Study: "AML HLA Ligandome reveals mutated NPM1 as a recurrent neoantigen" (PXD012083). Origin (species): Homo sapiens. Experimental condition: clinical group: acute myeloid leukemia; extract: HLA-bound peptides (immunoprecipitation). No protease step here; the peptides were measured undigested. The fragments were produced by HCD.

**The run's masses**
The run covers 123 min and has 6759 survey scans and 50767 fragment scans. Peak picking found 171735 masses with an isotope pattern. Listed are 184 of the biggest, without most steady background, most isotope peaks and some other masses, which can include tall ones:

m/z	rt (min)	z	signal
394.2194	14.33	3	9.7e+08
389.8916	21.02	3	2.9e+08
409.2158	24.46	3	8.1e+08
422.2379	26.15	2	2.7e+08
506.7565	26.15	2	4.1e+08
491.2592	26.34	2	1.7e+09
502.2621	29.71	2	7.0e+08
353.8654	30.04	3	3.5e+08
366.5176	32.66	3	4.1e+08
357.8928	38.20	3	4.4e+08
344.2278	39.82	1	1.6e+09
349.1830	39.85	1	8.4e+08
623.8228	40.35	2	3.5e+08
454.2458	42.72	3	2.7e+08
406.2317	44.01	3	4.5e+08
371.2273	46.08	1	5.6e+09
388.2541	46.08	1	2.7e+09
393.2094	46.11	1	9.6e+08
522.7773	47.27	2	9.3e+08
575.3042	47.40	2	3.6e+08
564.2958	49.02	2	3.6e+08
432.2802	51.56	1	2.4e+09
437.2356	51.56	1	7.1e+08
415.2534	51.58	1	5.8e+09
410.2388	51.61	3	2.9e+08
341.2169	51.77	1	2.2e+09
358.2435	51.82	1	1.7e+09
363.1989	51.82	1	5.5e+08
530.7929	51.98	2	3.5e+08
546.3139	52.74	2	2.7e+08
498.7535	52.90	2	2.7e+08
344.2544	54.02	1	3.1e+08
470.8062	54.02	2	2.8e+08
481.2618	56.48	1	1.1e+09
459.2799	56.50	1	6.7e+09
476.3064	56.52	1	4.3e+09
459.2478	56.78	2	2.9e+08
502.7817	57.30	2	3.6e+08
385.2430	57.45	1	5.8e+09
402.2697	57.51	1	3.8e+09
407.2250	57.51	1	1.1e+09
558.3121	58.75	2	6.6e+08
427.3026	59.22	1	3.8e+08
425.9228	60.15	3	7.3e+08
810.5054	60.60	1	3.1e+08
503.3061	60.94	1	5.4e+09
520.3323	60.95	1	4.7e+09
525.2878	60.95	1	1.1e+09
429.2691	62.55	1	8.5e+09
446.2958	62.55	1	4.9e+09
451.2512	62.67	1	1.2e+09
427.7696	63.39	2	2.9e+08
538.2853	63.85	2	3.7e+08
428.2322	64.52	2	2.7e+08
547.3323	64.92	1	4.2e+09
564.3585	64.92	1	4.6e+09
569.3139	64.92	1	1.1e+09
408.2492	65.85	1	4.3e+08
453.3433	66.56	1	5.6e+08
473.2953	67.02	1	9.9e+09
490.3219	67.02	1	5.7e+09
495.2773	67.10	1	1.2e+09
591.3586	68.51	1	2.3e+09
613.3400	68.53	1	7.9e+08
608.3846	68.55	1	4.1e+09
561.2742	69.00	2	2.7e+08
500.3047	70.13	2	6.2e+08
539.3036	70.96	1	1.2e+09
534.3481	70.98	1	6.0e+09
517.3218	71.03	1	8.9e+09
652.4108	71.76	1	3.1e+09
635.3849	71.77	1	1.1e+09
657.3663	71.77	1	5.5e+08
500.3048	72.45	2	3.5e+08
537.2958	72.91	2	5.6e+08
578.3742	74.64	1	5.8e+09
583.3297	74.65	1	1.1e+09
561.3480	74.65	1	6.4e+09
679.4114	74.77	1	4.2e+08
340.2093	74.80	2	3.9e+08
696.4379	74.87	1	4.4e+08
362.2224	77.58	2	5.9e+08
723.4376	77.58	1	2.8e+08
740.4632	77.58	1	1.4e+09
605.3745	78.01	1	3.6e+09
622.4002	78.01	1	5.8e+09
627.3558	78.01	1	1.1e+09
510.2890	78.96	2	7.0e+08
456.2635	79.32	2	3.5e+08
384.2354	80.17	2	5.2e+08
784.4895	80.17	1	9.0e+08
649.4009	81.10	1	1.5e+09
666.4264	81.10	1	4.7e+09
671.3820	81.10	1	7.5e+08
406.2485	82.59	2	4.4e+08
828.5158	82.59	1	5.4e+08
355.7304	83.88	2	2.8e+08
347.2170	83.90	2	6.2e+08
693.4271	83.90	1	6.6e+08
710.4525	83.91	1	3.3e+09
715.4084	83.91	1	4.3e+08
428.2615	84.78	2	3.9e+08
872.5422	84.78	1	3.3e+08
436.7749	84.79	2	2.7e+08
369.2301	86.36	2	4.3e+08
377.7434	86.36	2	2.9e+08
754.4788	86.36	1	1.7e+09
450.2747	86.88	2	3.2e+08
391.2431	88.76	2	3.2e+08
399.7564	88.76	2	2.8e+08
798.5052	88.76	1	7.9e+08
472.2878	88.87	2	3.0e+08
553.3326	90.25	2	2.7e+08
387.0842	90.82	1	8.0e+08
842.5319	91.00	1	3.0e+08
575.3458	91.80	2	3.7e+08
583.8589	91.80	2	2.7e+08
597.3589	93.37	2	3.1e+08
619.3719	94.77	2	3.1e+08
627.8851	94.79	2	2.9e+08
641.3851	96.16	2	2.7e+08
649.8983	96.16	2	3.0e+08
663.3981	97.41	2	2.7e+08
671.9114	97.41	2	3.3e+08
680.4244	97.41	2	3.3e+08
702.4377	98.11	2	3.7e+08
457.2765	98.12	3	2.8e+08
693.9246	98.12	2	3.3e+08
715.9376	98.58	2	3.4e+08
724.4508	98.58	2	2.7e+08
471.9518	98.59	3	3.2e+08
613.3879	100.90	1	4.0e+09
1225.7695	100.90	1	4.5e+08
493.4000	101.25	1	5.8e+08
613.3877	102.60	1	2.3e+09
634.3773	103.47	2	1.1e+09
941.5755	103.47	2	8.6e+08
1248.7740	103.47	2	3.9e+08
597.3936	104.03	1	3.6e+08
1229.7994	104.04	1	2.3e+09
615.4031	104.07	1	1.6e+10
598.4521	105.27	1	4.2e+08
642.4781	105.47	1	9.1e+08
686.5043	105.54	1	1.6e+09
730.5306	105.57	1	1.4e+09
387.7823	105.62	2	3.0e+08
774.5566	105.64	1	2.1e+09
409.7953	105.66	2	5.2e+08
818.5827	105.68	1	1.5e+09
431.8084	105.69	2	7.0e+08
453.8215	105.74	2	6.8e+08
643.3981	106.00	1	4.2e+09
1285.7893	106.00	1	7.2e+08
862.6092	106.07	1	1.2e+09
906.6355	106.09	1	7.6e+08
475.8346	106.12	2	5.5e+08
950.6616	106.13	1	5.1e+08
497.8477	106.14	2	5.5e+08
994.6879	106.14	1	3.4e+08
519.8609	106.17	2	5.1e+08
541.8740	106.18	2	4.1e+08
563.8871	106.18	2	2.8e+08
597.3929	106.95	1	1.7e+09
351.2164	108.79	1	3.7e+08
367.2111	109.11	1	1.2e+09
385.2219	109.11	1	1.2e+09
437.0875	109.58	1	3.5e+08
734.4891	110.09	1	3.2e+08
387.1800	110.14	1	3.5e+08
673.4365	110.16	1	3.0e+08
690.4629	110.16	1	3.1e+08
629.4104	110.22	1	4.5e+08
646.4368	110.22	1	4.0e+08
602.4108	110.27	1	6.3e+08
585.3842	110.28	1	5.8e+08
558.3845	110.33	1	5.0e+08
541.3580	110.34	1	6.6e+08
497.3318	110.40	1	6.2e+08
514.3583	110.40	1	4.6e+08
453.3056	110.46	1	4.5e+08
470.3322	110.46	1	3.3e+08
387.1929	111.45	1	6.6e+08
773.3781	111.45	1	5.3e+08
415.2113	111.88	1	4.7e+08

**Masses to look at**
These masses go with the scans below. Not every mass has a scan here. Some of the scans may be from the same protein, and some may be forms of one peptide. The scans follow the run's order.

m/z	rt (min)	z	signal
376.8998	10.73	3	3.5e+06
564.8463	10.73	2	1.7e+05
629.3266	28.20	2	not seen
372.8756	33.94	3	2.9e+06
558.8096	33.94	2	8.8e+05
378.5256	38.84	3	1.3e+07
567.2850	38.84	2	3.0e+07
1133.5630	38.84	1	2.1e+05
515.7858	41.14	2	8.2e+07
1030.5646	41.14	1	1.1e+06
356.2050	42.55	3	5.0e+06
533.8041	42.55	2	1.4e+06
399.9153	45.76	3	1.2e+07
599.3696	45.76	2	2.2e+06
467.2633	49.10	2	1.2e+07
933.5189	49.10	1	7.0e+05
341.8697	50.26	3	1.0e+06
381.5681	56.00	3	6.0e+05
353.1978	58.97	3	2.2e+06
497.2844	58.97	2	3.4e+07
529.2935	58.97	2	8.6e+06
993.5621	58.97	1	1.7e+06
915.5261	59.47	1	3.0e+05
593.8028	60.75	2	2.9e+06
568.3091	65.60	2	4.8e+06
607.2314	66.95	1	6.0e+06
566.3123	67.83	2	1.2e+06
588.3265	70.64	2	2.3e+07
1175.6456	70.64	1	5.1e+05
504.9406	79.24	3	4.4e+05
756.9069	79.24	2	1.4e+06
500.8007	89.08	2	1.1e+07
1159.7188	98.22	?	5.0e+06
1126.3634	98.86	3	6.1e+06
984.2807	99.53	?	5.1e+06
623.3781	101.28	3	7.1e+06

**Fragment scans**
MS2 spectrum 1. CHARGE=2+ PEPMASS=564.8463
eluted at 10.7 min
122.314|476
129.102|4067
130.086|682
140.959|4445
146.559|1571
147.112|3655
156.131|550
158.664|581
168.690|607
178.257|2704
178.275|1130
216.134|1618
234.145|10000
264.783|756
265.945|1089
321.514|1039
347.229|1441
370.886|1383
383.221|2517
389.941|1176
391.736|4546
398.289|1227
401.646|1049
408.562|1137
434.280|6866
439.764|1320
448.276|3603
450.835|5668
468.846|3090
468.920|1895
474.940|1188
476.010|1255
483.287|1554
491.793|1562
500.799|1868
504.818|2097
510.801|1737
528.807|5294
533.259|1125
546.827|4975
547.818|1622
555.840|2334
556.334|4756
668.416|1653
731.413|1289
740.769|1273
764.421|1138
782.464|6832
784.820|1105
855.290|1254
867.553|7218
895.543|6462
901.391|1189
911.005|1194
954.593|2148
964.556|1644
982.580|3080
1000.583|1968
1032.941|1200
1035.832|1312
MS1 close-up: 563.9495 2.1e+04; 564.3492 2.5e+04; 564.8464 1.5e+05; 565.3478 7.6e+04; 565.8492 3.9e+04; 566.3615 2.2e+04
Fragment assignments: 147.112 y1 | 234.145 y2 | 347.229 y3 | 731.413 y7 | 1000.583 y9 | 500.799 y9^2 | 398.289 b3 | 668.416 b6 | 782.464 b7 | 391.736 b7^2 | 895.543 b8 | 448.276 b8^2 | 982.580 b9 | 491.793 b9^2 | 129.102 y1-H2O | 130.086 y1-NH3 | 216.134 y2-H2O | 383.221 b7-NH3^2 | 439.764 b8-NH3^2 | 964.556 b9-H2O | 483.287 b9-NH3^2 | 867.553 a8 | 555.840 precursor-H2O^2 | 556.334 precursor-NH3^2
Matches:
1. KIRAAQNISK, probability 0.99
Protein: Prohibitin-2 (PHB2, Q99623)

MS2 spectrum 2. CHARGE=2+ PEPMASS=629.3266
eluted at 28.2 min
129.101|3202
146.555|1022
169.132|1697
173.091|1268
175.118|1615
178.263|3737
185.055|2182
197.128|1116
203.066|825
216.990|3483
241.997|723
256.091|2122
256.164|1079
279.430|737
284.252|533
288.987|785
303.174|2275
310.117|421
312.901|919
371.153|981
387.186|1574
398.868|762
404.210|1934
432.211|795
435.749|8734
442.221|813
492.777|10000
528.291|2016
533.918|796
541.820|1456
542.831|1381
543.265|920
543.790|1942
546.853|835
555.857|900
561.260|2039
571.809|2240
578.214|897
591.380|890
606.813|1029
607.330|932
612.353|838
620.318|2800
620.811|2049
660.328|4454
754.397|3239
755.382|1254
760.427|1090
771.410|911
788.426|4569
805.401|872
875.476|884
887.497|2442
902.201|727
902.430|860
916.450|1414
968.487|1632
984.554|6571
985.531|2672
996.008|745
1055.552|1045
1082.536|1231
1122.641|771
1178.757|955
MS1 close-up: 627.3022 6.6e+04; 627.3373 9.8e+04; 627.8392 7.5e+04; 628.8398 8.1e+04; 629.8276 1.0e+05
Fragment assignments: 175.118 y1 | 303.174 y2 | 561.260 y4 | 660.328 y5 | 788.426 y6 | 887.497 y7 | 984.554 y8 | 492.777 y8^2 | 528.291 y9^2 | 571.809 y10^2 | 203.066 b2 | 371.153 b4 | 771.410 y6-NH3 | 185.055 b2-H2O | 256.091 b3-H2O | 620.318 precursor-H2O^2 | 620.811 precursor-NH3^2 | 169.132 PV-CO internal | 197.128 PV internal
Matches:
1. DSAPVKVEEQR, probability 0.99
Protein: Src kinase-associated phosphoprotein 2 (SKAP2, O75563)

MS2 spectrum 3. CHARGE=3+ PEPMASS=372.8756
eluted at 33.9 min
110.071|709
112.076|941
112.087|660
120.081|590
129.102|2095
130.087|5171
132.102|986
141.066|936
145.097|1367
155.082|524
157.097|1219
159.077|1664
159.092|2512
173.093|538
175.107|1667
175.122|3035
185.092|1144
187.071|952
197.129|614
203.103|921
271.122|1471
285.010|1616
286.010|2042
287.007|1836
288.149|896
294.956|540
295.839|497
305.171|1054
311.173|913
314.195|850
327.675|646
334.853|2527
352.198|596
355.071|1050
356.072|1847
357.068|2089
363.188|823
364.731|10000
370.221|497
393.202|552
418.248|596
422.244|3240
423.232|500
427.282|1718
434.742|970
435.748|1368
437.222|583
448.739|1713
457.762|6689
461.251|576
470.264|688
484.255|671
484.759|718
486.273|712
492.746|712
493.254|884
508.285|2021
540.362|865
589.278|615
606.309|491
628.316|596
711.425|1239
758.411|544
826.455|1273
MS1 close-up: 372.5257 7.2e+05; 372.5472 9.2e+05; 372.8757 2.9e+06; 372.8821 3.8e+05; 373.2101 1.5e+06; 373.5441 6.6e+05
Fragment assignments: 175.122 y1 | 364.731 y6^2 | 422.244 y7^2 | 457.762 y8^2 | 508.285 y9^2 | 203.103 b2 | 314.195 y2-NH3 | 427.282 y3-NH3 | 540.362 y4-NH3 | 711.425 y6-NH3 | 826.455 y7-NH3 | 185.092 b2-H2O | 175.107 a2 | 112.087 immonium R-NH3
Matches:
1. TTADGNILRR, probability 0.99
Protein: PABIR family member 1 (PABIR3, Q6P4D5)

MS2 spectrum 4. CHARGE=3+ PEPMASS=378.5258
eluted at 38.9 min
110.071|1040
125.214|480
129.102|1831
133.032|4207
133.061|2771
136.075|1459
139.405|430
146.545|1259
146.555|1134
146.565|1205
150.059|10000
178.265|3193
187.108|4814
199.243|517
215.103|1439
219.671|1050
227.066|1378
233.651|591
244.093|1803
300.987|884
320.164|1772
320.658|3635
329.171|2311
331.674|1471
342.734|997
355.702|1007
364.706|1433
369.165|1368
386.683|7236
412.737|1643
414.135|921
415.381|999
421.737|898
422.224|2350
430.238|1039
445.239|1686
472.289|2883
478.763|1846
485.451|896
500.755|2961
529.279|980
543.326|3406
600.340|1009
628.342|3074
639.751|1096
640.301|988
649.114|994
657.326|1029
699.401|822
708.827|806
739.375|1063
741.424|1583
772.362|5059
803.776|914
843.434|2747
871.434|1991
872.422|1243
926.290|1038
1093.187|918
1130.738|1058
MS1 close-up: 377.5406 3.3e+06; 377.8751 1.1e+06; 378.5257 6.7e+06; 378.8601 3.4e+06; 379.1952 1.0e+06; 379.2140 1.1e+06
Fragment assignments: 150.059 y1 | 187.108 b2 | 529.279 b5 | 657.326 b6 | 329.171 b6^2 | 772.362 b7 | 386.683 b7^2 | 871.434 b8 | 640.301 b6-NH3 | 320.164 b6-H2O^2 | 320.658 b6-NH3^2 | 843.434 a8
Matches:
1. SVREGQDVIM, probability 0.95
Protein: Striated muscle preferentially expressed protein kinase (SPEG, Q15772)

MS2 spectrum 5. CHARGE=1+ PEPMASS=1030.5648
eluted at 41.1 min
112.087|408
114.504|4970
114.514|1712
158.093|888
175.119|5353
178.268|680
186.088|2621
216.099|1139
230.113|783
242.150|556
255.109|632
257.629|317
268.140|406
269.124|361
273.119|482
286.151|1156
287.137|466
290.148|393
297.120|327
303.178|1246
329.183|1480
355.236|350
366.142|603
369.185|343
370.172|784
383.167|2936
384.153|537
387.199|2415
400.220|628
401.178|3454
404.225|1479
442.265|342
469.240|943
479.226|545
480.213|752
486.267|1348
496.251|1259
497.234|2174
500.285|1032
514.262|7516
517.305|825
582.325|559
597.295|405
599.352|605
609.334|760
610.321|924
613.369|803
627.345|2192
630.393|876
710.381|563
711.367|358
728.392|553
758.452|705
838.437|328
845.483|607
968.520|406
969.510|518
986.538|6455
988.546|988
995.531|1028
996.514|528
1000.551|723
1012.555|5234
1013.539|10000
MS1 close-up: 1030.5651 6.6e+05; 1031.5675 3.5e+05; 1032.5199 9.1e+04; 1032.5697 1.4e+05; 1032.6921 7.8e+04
Fragment assignments: 175.119 y1 | 303.178 y2 | 404.225 y3 | 517.305 y4 | 630.393 y5 | 758.452 y6 | 845.483 y7 | 186.088 b2 | 273.119 b3 | 401.178 b4 | 514.262 b5 | 627.345 b6 | 728.392 b7 | 500.285 y4-NH3 | 613.369 y5-NH3 | 383.167 b4-H2O | 384.153 b4-NH3 | 496.251 b5-H2O | 497.234 b5-NH3 | 609.334 b6-H2O | 610.321 b6-NH3 | 710.381 b7-H2O | 711.367 b7-NH3 | 838.437 b8-H2O | 158.093 a2 | 486.267 a5 | 599.352 a6 | 1012.555 precursor-H2O | 1013.539 precursor-NH3 | 216.099 SQ internal | 230.113 TQ internal | 242.150 QL internal | 269.124 ASQ-H2O internal | 287.137 ASQ internal | 329.183 SQL internal | 355.236 QLI internal | 400.220 ASQL internal | 442.265 SQLI internal | 112.087 immonium R-NH3
Matches:
1. NASQLITQR, probability 0.99
Protein: Prohibitin-2 (PHB2, Q99623)

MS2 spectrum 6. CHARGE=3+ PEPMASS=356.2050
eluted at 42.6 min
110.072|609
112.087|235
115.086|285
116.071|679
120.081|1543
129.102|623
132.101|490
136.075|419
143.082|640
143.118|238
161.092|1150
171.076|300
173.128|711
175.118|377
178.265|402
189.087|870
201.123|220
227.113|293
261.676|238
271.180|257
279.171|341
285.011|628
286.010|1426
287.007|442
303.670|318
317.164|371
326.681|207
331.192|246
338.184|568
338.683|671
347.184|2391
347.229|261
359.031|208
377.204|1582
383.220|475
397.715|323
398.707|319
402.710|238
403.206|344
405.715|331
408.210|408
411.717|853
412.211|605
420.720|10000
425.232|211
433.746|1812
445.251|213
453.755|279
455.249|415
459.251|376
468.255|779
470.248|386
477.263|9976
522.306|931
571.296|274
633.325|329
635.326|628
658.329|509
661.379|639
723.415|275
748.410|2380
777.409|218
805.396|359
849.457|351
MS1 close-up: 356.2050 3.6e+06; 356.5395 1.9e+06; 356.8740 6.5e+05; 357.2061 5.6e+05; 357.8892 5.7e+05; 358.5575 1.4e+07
Fragment assignments: 132.101 y1 | 279.171 y2 | 522.306 y4 | 383.220 y6^2 | 433.746 y7^2 | 477.263 y8^2 | 201.123 b2 | 468.255 b8^2 | 661.379 y5-NH3 | 331.192 y5-NH3^2 | 748.410 y6-NH3 | 849.457 y7-NH3 | 425.232 y7-NH3^2 | 459.251 b8-H2O^2 | 173.128 a2 | 112.087 immonium R-NH3 | 120.081 immonium F
Matches:
1. LSTSRSRFI, probability 0.99
Protein: C-C chemokine receptor type 2 (CCR2, P41597)

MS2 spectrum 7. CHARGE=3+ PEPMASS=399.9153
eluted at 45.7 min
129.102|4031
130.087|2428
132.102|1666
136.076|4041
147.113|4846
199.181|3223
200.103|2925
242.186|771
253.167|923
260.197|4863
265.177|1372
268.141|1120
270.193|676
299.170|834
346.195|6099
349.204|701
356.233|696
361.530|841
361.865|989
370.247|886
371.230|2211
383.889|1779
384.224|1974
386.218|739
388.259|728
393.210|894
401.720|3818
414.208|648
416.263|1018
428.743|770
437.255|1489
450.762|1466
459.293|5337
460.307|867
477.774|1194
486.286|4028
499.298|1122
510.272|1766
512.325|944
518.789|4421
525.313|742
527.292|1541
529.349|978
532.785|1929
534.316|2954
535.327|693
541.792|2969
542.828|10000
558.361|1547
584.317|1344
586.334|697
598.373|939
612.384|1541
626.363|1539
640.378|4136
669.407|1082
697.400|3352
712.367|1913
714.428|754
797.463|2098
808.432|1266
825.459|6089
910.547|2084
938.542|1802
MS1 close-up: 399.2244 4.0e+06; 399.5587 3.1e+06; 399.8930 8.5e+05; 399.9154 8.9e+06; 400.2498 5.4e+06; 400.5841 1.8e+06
Fragment assignments: 147.113 y1 | 260.197 y2 | 388.259 y3 | 459.293 y4 | 558.361 y5 | 486.286 y8^2 | 542.828 y9^2 | 512.325 b4 | 640.378 b5 | 938.542 b8 | 129.102 y1-H2O | 130.087 y1-NH3 | 242.186 y2-H2O | 370.247 y3-H2O | 371.230 y3-NH3 | 477.774 y8-NH3^2 | 534.316 y9-NH3^2 | 199.181 a2 | 612.384 a5 | 910.547 a8 | 299.170 QVA internal | 414.208 REQ internal | 527.292 LREQ internal
Matches:
1. LLREQVAQLK, probability 0.99
Protein: Transcription factor JunB (JUNB, P17275) (or a close relative)

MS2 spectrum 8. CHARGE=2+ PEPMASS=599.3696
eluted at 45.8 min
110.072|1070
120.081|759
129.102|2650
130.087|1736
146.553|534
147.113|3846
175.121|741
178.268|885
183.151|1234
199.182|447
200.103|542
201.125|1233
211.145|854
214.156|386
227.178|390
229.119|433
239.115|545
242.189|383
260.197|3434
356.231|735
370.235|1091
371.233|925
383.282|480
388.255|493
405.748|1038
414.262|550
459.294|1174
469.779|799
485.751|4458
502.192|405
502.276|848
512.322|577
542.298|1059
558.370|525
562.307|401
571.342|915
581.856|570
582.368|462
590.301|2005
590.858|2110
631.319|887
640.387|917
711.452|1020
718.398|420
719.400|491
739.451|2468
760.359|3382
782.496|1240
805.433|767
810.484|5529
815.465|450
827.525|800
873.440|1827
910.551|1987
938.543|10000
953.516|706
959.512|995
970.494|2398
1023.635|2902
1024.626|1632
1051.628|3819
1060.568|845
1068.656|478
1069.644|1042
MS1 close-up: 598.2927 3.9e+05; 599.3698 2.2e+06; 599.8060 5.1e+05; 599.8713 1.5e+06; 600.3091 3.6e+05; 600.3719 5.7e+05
Same neutral mass as scan 7, in a different charge state and at about the same time. Recurring here: scan 7's b4, b5, b8, y1, y2, y3, y4 and y5.
Fragment assignments: 147.113 y1 | 260.197 y2 | 388.255 y3 | 459.294 y4 | 558.370 y5 | 815.465 y7 | 227.178 b2 | 383.282 b3 | 512.322 b4 | 640.387 b5 | 739.451 b6 | 810.484 b7 | 405.748 b7^2 | 938.543 b8 | 469.779 b8^2 | 1051.628 b9 | 129.102 y1-H2O | 130.087 y1-NH3 | 242.189 y2-H2O | 371.233 y3-NH3 | 199.182 a2 | 711.452 a6 | 782.496 a7 | 910.551 a8 | 1023.635 a9 | 590.858 precursor-NH3^2 | 200.103 AQ internal
Matches:
1. LLREQVAQLK, probability 0.99
Protein: Transcription factor JunB (JUNB, P17275) (or a close relative)

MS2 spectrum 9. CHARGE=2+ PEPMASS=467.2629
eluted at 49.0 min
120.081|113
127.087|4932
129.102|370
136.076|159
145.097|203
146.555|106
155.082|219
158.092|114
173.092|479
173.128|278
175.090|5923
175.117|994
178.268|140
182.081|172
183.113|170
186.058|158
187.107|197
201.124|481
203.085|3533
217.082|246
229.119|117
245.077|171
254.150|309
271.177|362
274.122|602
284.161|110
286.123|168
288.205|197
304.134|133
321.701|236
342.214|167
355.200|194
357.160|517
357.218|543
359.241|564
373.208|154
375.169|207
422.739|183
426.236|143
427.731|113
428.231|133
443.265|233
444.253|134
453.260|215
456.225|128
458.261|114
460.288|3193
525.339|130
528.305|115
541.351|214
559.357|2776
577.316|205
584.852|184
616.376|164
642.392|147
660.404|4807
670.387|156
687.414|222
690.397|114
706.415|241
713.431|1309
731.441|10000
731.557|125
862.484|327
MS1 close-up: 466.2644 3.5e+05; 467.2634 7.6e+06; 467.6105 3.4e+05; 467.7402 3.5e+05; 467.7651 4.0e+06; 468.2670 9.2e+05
Fragment assignments: 175.117 y1 | 288.205 y2 | 359.241 y3 | 460.288 y4 | 559.357 y5 | 660.404 y6 | 731.441 y7 | 862.484 y8 | 203.085 b2 | 274.122 b3 | 375.169 b4 | 158.092 y1-NH3 | 271.177 y2-NH3 | 342.214 y3-NH3 | 443.265 y4-NH3 | 541.351 y5-H2O | 642.392 y6-H2O | 321.701 y6-H2O^2 | 713.431 y7-H2O | 357.218 y7-H2O^2 | 422.739 y8-H2O^2 | 357.160 b4-H2O | 456.225 b5-H2O | 175.090 a2 | 458.261 precursor-H2O^2 | 145.097 AT-CO internal | 155.082 AT-H2O internal | 173.092 AT internal | 173.128 TV-CO internal | 183.113 TV-H2O internal | 201.124 TV internal | 286.123 MAT-H2O internal | 304.134 MAT internal | 373.208 ATVT internal
Matches:
1. AMATVTALR, probability 0.99
Protein: Fructose-bisphosphate aldolase A (ALDOA, P04075) (or a close relative)

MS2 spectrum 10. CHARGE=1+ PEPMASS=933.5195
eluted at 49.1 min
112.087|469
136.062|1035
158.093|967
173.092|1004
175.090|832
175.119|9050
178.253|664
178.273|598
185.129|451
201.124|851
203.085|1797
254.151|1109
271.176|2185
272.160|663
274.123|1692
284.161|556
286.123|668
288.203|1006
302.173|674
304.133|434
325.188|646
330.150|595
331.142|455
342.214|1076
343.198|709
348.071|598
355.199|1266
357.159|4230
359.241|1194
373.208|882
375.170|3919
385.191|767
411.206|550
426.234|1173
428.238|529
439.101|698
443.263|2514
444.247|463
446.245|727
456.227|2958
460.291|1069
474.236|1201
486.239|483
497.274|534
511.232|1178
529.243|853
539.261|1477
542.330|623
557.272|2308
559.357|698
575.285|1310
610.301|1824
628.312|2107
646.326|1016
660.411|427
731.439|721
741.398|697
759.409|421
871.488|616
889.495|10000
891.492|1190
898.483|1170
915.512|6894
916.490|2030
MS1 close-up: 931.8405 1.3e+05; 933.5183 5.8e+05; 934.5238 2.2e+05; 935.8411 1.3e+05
The same neutral mass as scan 9, at another charge and at about the same time. The peaks in common include that scan's b4, y1, y2, y3, y4, y5, y6 and y7.
Fragment assignments: 175.119 y1 | 288.203 y2 | 359.241 y3 | 460.291 y4 | 559.357 y5 | 660.411 y6 | 731.439 y7 | 203.085 b2 | 274.123 b3 | 375.170 b4 | 474.236 b5 | 575.285 b6 | 646.326 b7 | 759.409 b8 | 443.263 y4-NH3 | 542.330 y5-NH3 | 357.159 b4-H2O | 456.227 b5-H2O | 557.272 b6-H2O | 628.312 b7-H2O | 741.398 b8-H2O | 175.090 a2 | 446.245 a5 | 915.512 precursor-H2O | 916.490 precursor-NH3 | 173.092 AT internal | 185.129 AL internal | 201.124 TV internal | 254.151 ATV-H2O internal | 272.160 ATV internal | 284.161 TVT-H2O internal | 286.123 MAT-H2O internal | 302.173 TVT internal | 304.133 MAT internal | 373.208 ATVT internal | 112.087 immonium R-NH3
Matches:
1. AMATVTALR, probability 0.99
Protein: Fructose-bisphosphate aldolase A (ALDOA, P04075) (or a close relative)

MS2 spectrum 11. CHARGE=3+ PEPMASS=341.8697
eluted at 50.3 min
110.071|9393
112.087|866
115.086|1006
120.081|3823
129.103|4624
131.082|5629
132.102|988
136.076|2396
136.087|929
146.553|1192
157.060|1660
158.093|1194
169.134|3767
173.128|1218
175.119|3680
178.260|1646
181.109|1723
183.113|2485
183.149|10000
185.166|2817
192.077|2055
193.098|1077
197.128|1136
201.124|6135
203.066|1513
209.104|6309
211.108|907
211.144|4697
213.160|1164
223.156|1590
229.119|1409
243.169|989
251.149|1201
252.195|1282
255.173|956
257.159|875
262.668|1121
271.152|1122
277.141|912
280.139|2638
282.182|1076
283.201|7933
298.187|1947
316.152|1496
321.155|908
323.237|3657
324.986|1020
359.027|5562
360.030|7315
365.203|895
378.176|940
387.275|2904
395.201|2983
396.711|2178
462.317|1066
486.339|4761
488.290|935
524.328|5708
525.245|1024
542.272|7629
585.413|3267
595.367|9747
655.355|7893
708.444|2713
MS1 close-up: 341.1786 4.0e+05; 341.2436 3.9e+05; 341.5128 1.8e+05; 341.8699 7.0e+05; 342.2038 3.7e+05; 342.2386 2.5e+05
Fragment assignments: 387.275 y3 | 524.328 y4 | 262.668 y4^2 | 595.367 y5 | 298.187 y5^2 | 708.444 y6 | 201.124 b2 | 316.152 b3 | 213.160 y2-H2O | 183.113 b2-H2O | 173.128 a2 | 365.203 AHR internal | 110.071 immonium H | 112.087 immonium R-NH3
Matches:
1. LSDIAHRIV, probability 0.99
Protein: Fructose-bisphosphate aldolase A (ALDOA, P04075)

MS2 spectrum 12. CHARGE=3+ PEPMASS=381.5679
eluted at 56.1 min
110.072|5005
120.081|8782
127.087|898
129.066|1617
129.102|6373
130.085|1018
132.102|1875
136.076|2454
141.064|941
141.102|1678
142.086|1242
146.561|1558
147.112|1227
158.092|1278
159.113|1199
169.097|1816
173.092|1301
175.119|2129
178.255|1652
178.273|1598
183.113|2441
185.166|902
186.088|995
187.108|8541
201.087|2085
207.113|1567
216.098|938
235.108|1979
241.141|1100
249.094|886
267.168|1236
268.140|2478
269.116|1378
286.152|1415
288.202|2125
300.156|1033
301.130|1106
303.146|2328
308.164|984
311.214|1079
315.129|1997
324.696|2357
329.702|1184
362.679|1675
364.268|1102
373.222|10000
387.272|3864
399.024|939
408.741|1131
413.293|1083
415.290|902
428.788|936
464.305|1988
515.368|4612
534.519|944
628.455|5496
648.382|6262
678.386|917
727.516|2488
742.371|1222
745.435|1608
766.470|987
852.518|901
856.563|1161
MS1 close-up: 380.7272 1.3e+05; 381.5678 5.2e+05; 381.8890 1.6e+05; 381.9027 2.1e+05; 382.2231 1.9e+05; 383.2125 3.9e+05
Fragment assignments: 175.119 y1 | 288.202 y2 | 387.272 y3 | 515.368 y4 | 628.455 y5 | 727.516 y6 | 364.268 y6^2 | 856.563 y7 | 428.788 y7^2 | 464.305 y8^2 | 216.098 b2 | 158.092 y1-NH3 | 300.156 AEV internal
Matches:
1. SQAEVLKVIR, probability 0.99
Protein: Protein phosphatase 1 regulatory subunit 1B (PPP1R1B, Q9UD71)

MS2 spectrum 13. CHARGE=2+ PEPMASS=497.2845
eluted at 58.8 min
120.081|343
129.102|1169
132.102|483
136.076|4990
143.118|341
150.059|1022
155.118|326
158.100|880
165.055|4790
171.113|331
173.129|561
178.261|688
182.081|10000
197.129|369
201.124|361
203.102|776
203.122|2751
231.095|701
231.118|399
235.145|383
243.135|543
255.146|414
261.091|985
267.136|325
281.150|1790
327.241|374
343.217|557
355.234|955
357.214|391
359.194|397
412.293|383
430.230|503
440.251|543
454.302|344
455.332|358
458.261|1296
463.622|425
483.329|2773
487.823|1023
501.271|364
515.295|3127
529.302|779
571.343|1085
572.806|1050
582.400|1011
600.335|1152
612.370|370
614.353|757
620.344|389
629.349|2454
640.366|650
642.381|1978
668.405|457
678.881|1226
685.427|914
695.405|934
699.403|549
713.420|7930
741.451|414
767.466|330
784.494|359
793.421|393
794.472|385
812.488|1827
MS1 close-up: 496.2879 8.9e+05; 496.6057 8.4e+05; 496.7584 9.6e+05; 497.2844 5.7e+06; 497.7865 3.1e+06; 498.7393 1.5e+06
Fragment assignments: 182.081 y1 | 281.150 y2 | 231.095 b2 | 359.194 b3 | 458.261 b4 | 571.343 b5 | 642.381 b6 | 713.420 b7 | 357.214 b7^2 | 812.488 b8 | 440.251 b4-H2O | 695.405 b7-H2O | 794.472 b8-H2O | 203.102 a2 | 685.427 a7 | 784.494 a8 | 143.118 AV-CO internal | 171.113 AV internal | 355.234 VLAA internal | 412.293 KVLA internal | 136.076 immonium Y
Matches:
1. TEKVLAAVY, probability 0.99
Protein: Fructose-bisphosphate aldolase A (ALDOA, P04075) (or a close relative)

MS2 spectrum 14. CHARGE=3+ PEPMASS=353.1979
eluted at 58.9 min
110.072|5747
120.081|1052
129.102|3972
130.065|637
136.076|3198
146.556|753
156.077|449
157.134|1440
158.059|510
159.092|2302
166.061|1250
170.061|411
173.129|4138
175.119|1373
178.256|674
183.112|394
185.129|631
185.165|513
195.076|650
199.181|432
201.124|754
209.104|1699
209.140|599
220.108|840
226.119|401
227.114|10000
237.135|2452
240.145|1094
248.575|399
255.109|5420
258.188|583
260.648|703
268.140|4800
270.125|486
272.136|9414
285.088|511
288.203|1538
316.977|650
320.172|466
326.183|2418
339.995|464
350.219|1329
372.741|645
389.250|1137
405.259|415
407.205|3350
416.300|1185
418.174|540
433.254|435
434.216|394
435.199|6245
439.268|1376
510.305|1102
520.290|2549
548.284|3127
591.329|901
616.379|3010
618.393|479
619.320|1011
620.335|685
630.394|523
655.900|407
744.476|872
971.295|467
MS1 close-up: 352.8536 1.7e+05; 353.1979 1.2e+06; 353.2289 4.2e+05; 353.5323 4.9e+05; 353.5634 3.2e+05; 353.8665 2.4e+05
Fragment assignments: 227.114 y2 | 326.183 y3 | 439.268 y4 | 510.305 y5 | 272.136 b2 | 435.199 b3 | 548.284 b4 | 619.320 b5 | 209.104 y2-H2O | 255.109 b2-NH3 | 418.174 b3-NH3 | 407.205 a3 | 520.290 a4 | 591.329 a5 | 157.134 LA-CO internal | 185.129 LA internal | 209.140 VH-CO internal | 237.135 VH internal | 320.172 RY internal | 350.219 IVH internal | 433.254 RYL internal | 110.072 immonium H | 136.076 immonium Y
Matches:
1. DRYLAIVHA, probability 0.99
Protein: C-C chemokine receptor type 2 (CCR2, P41597) (or a close relative)

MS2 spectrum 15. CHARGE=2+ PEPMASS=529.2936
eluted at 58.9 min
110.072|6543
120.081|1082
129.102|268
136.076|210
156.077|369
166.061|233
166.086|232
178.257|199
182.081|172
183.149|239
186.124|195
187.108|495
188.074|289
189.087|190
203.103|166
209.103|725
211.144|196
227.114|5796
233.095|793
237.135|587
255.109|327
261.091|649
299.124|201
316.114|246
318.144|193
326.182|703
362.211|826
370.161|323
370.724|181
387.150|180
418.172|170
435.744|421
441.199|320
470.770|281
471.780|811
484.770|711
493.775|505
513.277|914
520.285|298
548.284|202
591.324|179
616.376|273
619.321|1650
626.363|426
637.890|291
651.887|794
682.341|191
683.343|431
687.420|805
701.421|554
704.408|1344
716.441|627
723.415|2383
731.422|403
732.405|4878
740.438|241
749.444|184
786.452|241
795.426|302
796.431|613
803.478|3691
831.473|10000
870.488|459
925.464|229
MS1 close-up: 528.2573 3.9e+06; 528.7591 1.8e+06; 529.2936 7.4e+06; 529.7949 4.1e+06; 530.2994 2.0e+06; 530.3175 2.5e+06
The same neutral mass as scan 14, at another charge and at about the same time. Recurring here: scan 14's b4, b5, y2 and y3.
Fragment assignments: 227.114 y2 | 326.182 y3 | 786.452 y7 | 471.780 y8^2 | 548.284 b4 | 619.321 b5 | 732.405 b6 | 831.473 b7 | 484.770 b8^2 | 209.103 y2-H2O | 255.109 b2-NH3 | 418.172 b3-NH3 | 591.324 a5 | 704.408 a6 | 803.478 a7 | 520.285 precursor-H2O^2 | 237.135 VH internal | 110.072 immonium H | 136.076 immonium Y
Matches:
1. DRYLAIVHA, probability 0.99
Protein: C-C chemokine receptor type 2 (CCR2, P41597) (or a close relative)

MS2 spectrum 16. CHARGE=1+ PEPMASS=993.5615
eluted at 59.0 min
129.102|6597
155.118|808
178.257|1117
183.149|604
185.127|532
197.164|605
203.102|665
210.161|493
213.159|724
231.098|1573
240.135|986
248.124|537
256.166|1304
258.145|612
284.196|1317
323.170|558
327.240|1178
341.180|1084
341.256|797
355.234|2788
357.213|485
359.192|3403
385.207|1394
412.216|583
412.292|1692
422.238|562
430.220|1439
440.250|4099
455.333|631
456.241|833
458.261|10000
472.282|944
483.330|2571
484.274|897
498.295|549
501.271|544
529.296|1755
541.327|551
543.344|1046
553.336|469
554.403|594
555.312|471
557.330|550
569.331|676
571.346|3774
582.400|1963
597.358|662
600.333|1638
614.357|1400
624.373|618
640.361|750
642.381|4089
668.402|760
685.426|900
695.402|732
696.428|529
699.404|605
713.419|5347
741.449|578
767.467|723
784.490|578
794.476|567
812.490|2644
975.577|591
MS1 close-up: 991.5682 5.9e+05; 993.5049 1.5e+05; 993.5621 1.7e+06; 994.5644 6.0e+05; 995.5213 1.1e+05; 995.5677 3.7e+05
The same neutral mass as scan 13, at another charge and at about the same time. The peaks in common include that scan's b2, b3, b4, b5, b6, b7 and b8.
Fragment assignments: 231.098 b2 | 359.192 b3 | 458.261 b4 | 571.346 b5 | 642.381 b6 | 713.419 b7 | 812.490 b8 | 440.250 b4-H2O | 553.336 b5-H2O | 624.373 b6-H2O | 695.402 b7-H2O | 794.476 b8-H2O | 203.102 a2 | 685.426 a7 | 784.490 a8 | 185.127 LA internal | 213.159 VL internal | 240.135 EK-H2O internal | 256.166 LAA internal | 258.145 EK internal | 284.196 VLA internal | 341.256 KVL internal | 355.234 VLAA internal | 357.213 EKV internal | 412.292 KVLA internal
Matches:
1. TEKVLAAVY, probability 0.99
Protein: Fructose-bisphosphate aldolase A (ALDOA, P04075) (or a close relative)

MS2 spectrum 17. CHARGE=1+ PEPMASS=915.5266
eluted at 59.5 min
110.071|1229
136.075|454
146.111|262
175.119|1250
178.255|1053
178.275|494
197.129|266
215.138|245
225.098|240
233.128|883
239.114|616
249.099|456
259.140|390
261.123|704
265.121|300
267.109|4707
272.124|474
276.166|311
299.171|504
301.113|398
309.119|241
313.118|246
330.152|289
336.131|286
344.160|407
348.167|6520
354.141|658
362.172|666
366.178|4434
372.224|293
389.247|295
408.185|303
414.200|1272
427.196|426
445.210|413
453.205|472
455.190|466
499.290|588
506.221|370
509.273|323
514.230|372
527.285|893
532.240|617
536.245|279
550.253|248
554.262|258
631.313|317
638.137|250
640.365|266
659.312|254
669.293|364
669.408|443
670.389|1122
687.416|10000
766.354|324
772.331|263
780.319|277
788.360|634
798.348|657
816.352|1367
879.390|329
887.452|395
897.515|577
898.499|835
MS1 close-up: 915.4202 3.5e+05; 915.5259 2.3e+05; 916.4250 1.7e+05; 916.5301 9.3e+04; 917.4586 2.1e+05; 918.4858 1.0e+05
Fragment assignments: 175.119 y1 | 276.166 y2 | 389.247 y3 | 687.416 y6 | 414.200 b4 | 527.285 b5 | 640.365 b6 | 669.408 y6-H2O | 670.389 y6-NH3 | 509.273 b5-H2O | 499.290 a5 | 897.515 precursor-H2O | 898.499 precursor-NH3 | 299.171 QGL internal | 301.113 DQG internal
Matches:
1. IDQGLITR, probability 0.99
Protein: Uncharacterized protein C11orf98 (C11orf98, E9PRG8)

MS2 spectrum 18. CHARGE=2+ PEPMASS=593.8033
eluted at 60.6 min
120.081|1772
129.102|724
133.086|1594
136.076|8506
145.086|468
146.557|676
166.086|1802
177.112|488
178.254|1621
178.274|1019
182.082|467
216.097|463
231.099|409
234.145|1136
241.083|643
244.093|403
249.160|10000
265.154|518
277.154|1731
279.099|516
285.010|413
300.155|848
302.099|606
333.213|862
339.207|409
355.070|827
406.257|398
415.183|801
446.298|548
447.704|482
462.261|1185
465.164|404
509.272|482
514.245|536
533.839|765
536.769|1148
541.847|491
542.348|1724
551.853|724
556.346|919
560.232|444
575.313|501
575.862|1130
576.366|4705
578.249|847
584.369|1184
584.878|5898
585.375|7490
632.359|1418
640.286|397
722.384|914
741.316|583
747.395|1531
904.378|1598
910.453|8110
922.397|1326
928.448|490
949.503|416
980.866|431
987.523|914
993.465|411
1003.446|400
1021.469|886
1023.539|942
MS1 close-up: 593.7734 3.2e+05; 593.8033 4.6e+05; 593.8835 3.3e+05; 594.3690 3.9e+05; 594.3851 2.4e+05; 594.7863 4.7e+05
Fragment assignments: 234.145 y2 | 333.213 y3 | 446.298 y4 | 632.359 y6 | 747.395 y7 | 910.453 y8 | 1023.539 y9 | 277.154 b2 | 741.316 b6 | 129.102 y1-H2O | 249.160 a2 | 300.155 GEL internal | 302.099 DGE internal | 415.183 DGEL internal | 465.164 YDGE internal | 136.076 immonium Y
Matches:
1. YIYDGELVSK, probability 0.99
Protein: UDP-N-acetylglucosamine transporter (SLC35A3, Q9Y2D2)

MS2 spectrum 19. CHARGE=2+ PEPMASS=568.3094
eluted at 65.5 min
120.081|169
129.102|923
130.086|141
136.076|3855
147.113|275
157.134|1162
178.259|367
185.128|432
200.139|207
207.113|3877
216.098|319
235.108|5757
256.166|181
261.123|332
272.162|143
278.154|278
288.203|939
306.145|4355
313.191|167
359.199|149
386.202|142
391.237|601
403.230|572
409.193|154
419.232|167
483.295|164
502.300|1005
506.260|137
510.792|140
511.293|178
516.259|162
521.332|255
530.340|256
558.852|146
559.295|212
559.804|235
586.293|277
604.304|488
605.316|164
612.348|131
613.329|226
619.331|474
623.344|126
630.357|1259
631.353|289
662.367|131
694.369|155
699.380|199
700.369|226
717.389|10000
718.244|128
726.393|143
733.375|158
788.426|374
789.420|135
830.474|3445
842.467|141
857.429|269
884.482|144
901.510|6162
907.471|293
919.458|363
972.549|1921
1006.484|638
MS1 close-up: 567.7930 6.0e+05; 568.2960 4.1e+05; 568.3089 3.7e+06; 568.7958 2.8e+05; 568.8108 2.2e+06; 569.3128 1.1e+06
Fragment assignments: 288.203 y2 | 403.230 y3 | 502.300 y4 | 630.357 y5 | 717.389 y6 | 359.199 y6^2 | 830.474 y7 | 901.510 y8 | 972.549 y9 | 235.108 b2 | 306.145 b3 | 419.232 b4 | 506.260 b5 | 386.202 y3-NH3 | 612.348 y5-H2O | 613.329 y5-NH3 | 699.380 y6-H2O | 700.369 y6-NH3 | 884.482 y8-NH3 | 207.113 a2 | 391.237 a4 | 157.134 AI-CO internal | 185.128 AI internal | 216.098 SQ internal | 256.166 AAI internal | 272.162 AIS internal | 136.076 immonium Y
Matches:
1. YAAISQVDRL, probability 0.99
Protein: Clathrin light chain A (CLTA, P09496)

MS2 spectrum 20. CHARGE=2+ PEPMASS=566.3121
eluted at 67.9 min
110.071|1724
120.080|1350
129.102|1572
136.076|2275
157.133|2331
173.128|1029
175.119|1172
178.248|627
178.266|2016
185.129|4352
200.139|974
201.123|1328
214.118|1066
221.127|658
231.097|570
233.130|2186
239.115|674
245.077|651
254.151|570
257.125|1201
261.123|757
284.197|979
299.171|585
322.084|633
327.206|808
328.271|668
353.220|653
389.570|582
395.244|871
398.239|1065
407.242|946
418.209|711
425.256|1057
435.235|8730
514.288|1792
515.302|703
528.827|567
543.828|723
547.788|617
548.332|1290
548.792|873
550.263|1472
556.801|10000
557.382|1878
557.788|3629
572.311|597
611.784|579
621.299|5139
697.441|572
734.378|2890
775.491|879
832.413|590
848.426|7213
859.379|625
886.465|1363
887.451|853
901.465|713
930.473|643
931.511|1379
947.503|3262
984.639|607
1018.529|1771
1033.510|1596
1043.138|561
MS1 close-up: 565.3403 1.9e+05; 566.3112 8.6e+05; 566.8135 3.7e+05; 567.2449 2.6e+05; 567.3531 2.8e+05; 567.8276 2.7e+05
Fragment assignments: 175.119 y1 | 435.235 y3 | 550.263 y4 | 621.299 y5 | 734.378 y6 | 848.426 y7 | 947.503 y8 | 1018.529 y9 | 185.129 b2 | 284.197 b3 | 398.239 b4 | 418.209 y3-NH3 | 930.473 y8-NH3 | 157.133 a2 | 214.118 VN internal | 233.130 PY-CO internal | 261.123 PY internal | 299.171 NLA internal | 136.076 immonium Y
Matches:
1. LAVNLADPYR, probability 0.99
Protein: Transcription factor JunB (JUNB, P17275)

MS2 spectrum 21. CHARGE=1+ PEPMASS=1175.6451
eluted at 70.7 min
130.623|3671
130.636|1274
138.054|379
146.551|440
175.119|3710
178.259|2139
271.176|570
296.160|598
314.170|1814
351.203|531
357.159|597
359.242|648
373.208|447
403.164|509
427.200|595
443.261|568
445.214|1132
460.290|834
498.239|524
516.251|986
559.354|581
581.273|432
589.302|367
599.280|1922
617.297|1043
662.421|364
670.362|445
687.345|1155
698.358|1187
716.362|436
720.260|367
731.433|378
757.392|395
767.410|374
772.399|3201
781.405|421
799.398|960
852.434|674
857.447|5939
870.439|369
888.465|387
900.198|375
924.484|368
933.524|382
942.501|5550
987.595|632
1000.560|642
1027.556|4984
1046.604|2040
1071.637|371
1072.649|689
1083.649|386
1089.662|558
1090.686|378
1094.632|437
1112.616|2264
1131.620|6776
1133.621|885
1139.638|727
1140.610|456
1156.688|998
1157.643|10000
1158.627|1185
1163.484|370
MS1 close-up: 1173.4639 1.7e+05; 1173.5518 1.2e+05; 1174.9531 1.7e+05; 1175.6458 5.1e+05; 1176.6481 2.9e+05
Compared with scan 10, this peptide measures about 242.13 Da heavier. Shared peaks include that scan's y1, y3, y4, y5 and y7. Shifted by that mass: scan 10's b2 to 445.214 (b4 here), b3 to 516.251 (b5 here), b4 to 617.297 (b6 here), b5 to 716.362 (b7 here), b7 to 888.465 (b9 here).
Fragment assignments: 175.119 y1 | 359.242 y3 | 460.290 y4 | 559.354 y5 | 731.433 y7 | 933.524 y9 | 1046.604 y10 | 314.170 b3 | 445.214 b4 | 516.251 b5 | 617.297 b6 | 716.362 b7 | 888.465 b9 | 498.239 b5-H2O | 599.280 b6-H2O | 698.358 b7-H2O | 799.398 b8-H2O | 870.439 b9-H2O | 589.302 a6 | 1157.643 precursor-H2O | 1158.627 precursor-NH3 | 373.208 ATVT internal
Matches:
1. EIAMATVTALR, probability 0.99
Protein: Fructose-bisphosphate aldolase A (ALDOA, P04075) (or a close relative)

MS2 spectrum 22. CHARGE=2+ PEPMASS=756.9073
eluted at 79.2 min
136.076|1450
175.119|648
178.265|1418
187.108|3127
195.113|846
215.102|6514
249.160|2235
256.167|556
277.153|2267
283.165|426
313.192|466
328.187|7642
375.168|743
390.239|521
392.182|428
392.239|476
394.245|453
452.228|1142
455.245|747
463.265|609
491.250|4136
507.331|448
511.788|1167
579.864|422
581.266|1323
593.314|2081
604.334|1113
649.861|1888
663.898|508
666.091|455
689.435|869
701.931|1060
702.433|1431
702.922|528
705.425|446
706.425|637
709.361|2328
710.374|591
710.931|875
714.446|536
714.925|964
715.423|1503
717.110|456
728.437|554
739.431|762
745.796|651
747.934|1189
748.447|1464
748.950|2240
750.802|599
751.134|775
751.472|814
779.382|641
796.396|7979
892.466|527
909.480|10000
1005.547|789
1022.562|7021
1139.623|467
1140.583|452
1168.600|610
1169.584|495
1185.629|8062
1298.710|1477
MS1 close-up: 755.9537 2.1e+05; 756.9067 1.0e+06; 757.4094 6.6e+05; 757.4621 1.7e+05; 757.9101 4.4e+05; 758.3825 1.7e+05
Fragment assignments: 175.119 y1 | 452.228 y3 | 581.266 y4 | 709.361 y5 | 796.396 y6 | 909.480 y7 | 455.245 y7^2 | 1022.562 y8 | 511.788 y8^2 | 1185.629 y9 | 593.314 y9^2 | 1298.710 y10 | 649.861 y10^2 | 215.102 b2 | 328.187 b3 | 491.250 b4 | 604.334 b5 | 1168.600 y9-NH3 | 187.108 a2 | 249.160 IY-CO internal | 277.153 IY internal | 390.239 IYI internal | 136.076 immonium Y
Matches:
1. DVIYILSKEYNR, probability 0.99
Protein: Src kinase-associated phosphoprotein 2 (SKAP2, O75563)

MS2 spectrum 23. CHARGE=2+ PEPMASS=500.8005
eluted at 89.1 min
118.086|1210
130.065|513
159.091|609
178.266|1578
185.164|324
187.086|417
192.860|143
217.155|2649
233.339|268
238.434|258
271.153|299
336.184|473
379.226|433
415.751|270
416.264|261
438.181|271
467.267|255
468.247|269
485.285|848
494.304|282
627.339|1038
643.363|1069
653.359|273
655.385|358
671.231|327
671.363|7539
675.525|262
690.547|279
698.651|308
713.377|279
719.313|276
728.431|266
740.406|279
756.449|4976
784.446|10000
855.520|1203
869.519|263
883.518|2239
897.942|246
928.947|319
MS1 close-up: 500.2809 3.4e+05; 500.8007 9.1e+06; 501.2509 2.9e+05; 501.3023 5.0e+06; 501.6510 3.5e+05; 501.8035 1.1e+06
Fragment assignments: 118.086 y1 | 217.155 y2 | 271.153 b2 | 485.285 b4 | 671.363 b5 | 336.184 b5^2 | 784.446 b6 | 883.518 b7 | 869.519 y7-NH3 | 467.267 b4-H2O | 653.359 b5-H2O | 756.449 a6 | 855.520 a7 | 159.091 immonium W
Matches:
1. NRLTWIVV, probability 0.99
Protein: UDP-N-acetylglucosamine transporter (SLC35A3, Q9Y2D2)

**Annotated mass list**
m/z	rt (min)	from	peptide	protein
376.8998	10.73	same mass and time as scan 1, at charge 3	KIRAAQNISK	PHB2
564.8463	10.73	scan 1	KIRAAQNISK	PHB2
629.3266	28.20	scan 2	DSAPVKVEEQR	SKAP2
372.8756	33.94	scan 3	TTADGNILRR	PABIR3
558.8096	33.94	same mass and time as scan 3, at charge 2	TTADGNILRR	PABIR3
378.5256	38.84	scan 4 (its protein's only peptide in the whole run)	SVREGQDVIM	SPEG (rests on one peptide)
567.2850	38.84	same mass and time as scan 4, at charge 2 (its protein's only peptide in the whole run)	SVREGQDVIM	SPEG (rests on one peptide)
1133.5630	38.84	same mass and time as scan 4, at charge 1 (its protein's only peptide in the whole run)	SVREGQDVIM	SPEG (rests on one peptide)
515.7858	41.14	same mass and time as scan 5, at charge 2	NASQLITQR	PHB2
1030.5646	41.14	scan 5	NASQLITQR	PHB2
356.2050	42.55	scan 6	LSTSRSRFI	CCR2
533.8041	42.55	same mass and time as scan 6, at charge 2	LSTSRSRFI	CCR2
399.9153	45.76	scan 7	LLREQVAQLK	JUNB (or a close relative)
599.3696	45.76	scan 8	LLREQVAQLK	JUNB (or a close relative)
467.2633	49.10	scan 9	AMATVTALR	ALDOA (or a close relative)
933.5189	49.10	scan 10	AMATVTALR	ALDOA (or a close relative)
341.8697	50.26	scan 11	LSDIAHRIV	ALDOA
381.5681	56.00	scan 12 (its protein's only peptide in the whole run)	SQAEVLKVIR	PPP1R1B (rests on one peptide)
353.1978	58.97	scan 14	DRYLAIVHA	CCR2 (or a close relative)
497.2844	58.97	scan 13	TEKVLAAVY	ALDOA (or a close relative)
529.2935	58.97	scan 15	DRYLAIVHA	CCR2 (or a close relative)
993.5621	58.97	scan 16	TEKVLAAVY	ALDOA (or a close relative)
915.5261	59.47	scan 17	IDQGLITR	C11orf98
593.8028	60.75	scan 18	YIYDGELVSK	SLC35A3
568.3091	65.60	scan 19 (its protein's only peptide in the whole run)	YAAISQVDRL	CLTA (rests on one peptide)
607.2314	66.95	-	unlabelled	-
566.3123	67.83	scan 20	LAVNLADPYR	JUNB
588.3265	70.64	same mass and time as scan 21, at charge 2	EIAMATVTALR	ALDOA (or a close relative)
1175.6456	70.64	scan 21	EIAMATVTALR	ALDOA (or a close relative)
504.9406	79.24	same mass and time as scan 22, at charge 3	DVIYILSKEYNR	SKAP2
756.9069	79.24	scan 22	DVIYILSKEYNR	SKAP2
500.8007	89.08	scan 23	NRLTWIVV	SLC35A3
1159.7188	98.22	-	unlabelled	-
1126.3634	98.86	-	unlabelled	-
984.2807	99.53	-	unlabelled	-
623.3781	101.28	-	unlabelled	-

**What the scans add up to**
- Scans 1 and 5: 2 peptides of Prohibitin-2 (PHB2, Q99623). These scans cover residues 149-157 and 253-262 of its 299 residues.
- Scans 2 and 22: 2 peptides of Src kinase-associated phosphoprotein 2 (SKAP2, O75563). These scans cover residues 270-280 and 322-333 of its 359 residues.
- Scans 6, 14 and 15: 2 peptides of C-C chemokine receptor type 2 (CCR2, P41597). These scans cover residues 2-10 and 137-145 of its 374 residues. 1 of the peptides could also come from a close relative.
- Scans 7, 8 and 20: 2 peptides of Transcription factor JunB (JUNB, P17275). These scans cover residues 39-48 and 316-325 of its 347 residues. 1 of the peptides could also come from a close relative.
- Scans 9, 10, 11, 13, 16 and 21: 4 peptides of Fructose-bisphosphate aldolase A (ALDOA, P04075). These scans cover residues 16-24, 206-214 and 248-258 of its 364 residues. 3 of the peptides could also come from a close relative.
- Scans 18 and 23: 2 peptides of UDP-N-acetylglucosamine transporter (SLC35A3, Q9Y2D2). These scans cover residues 224-233 and 241-248 of its 325 residues.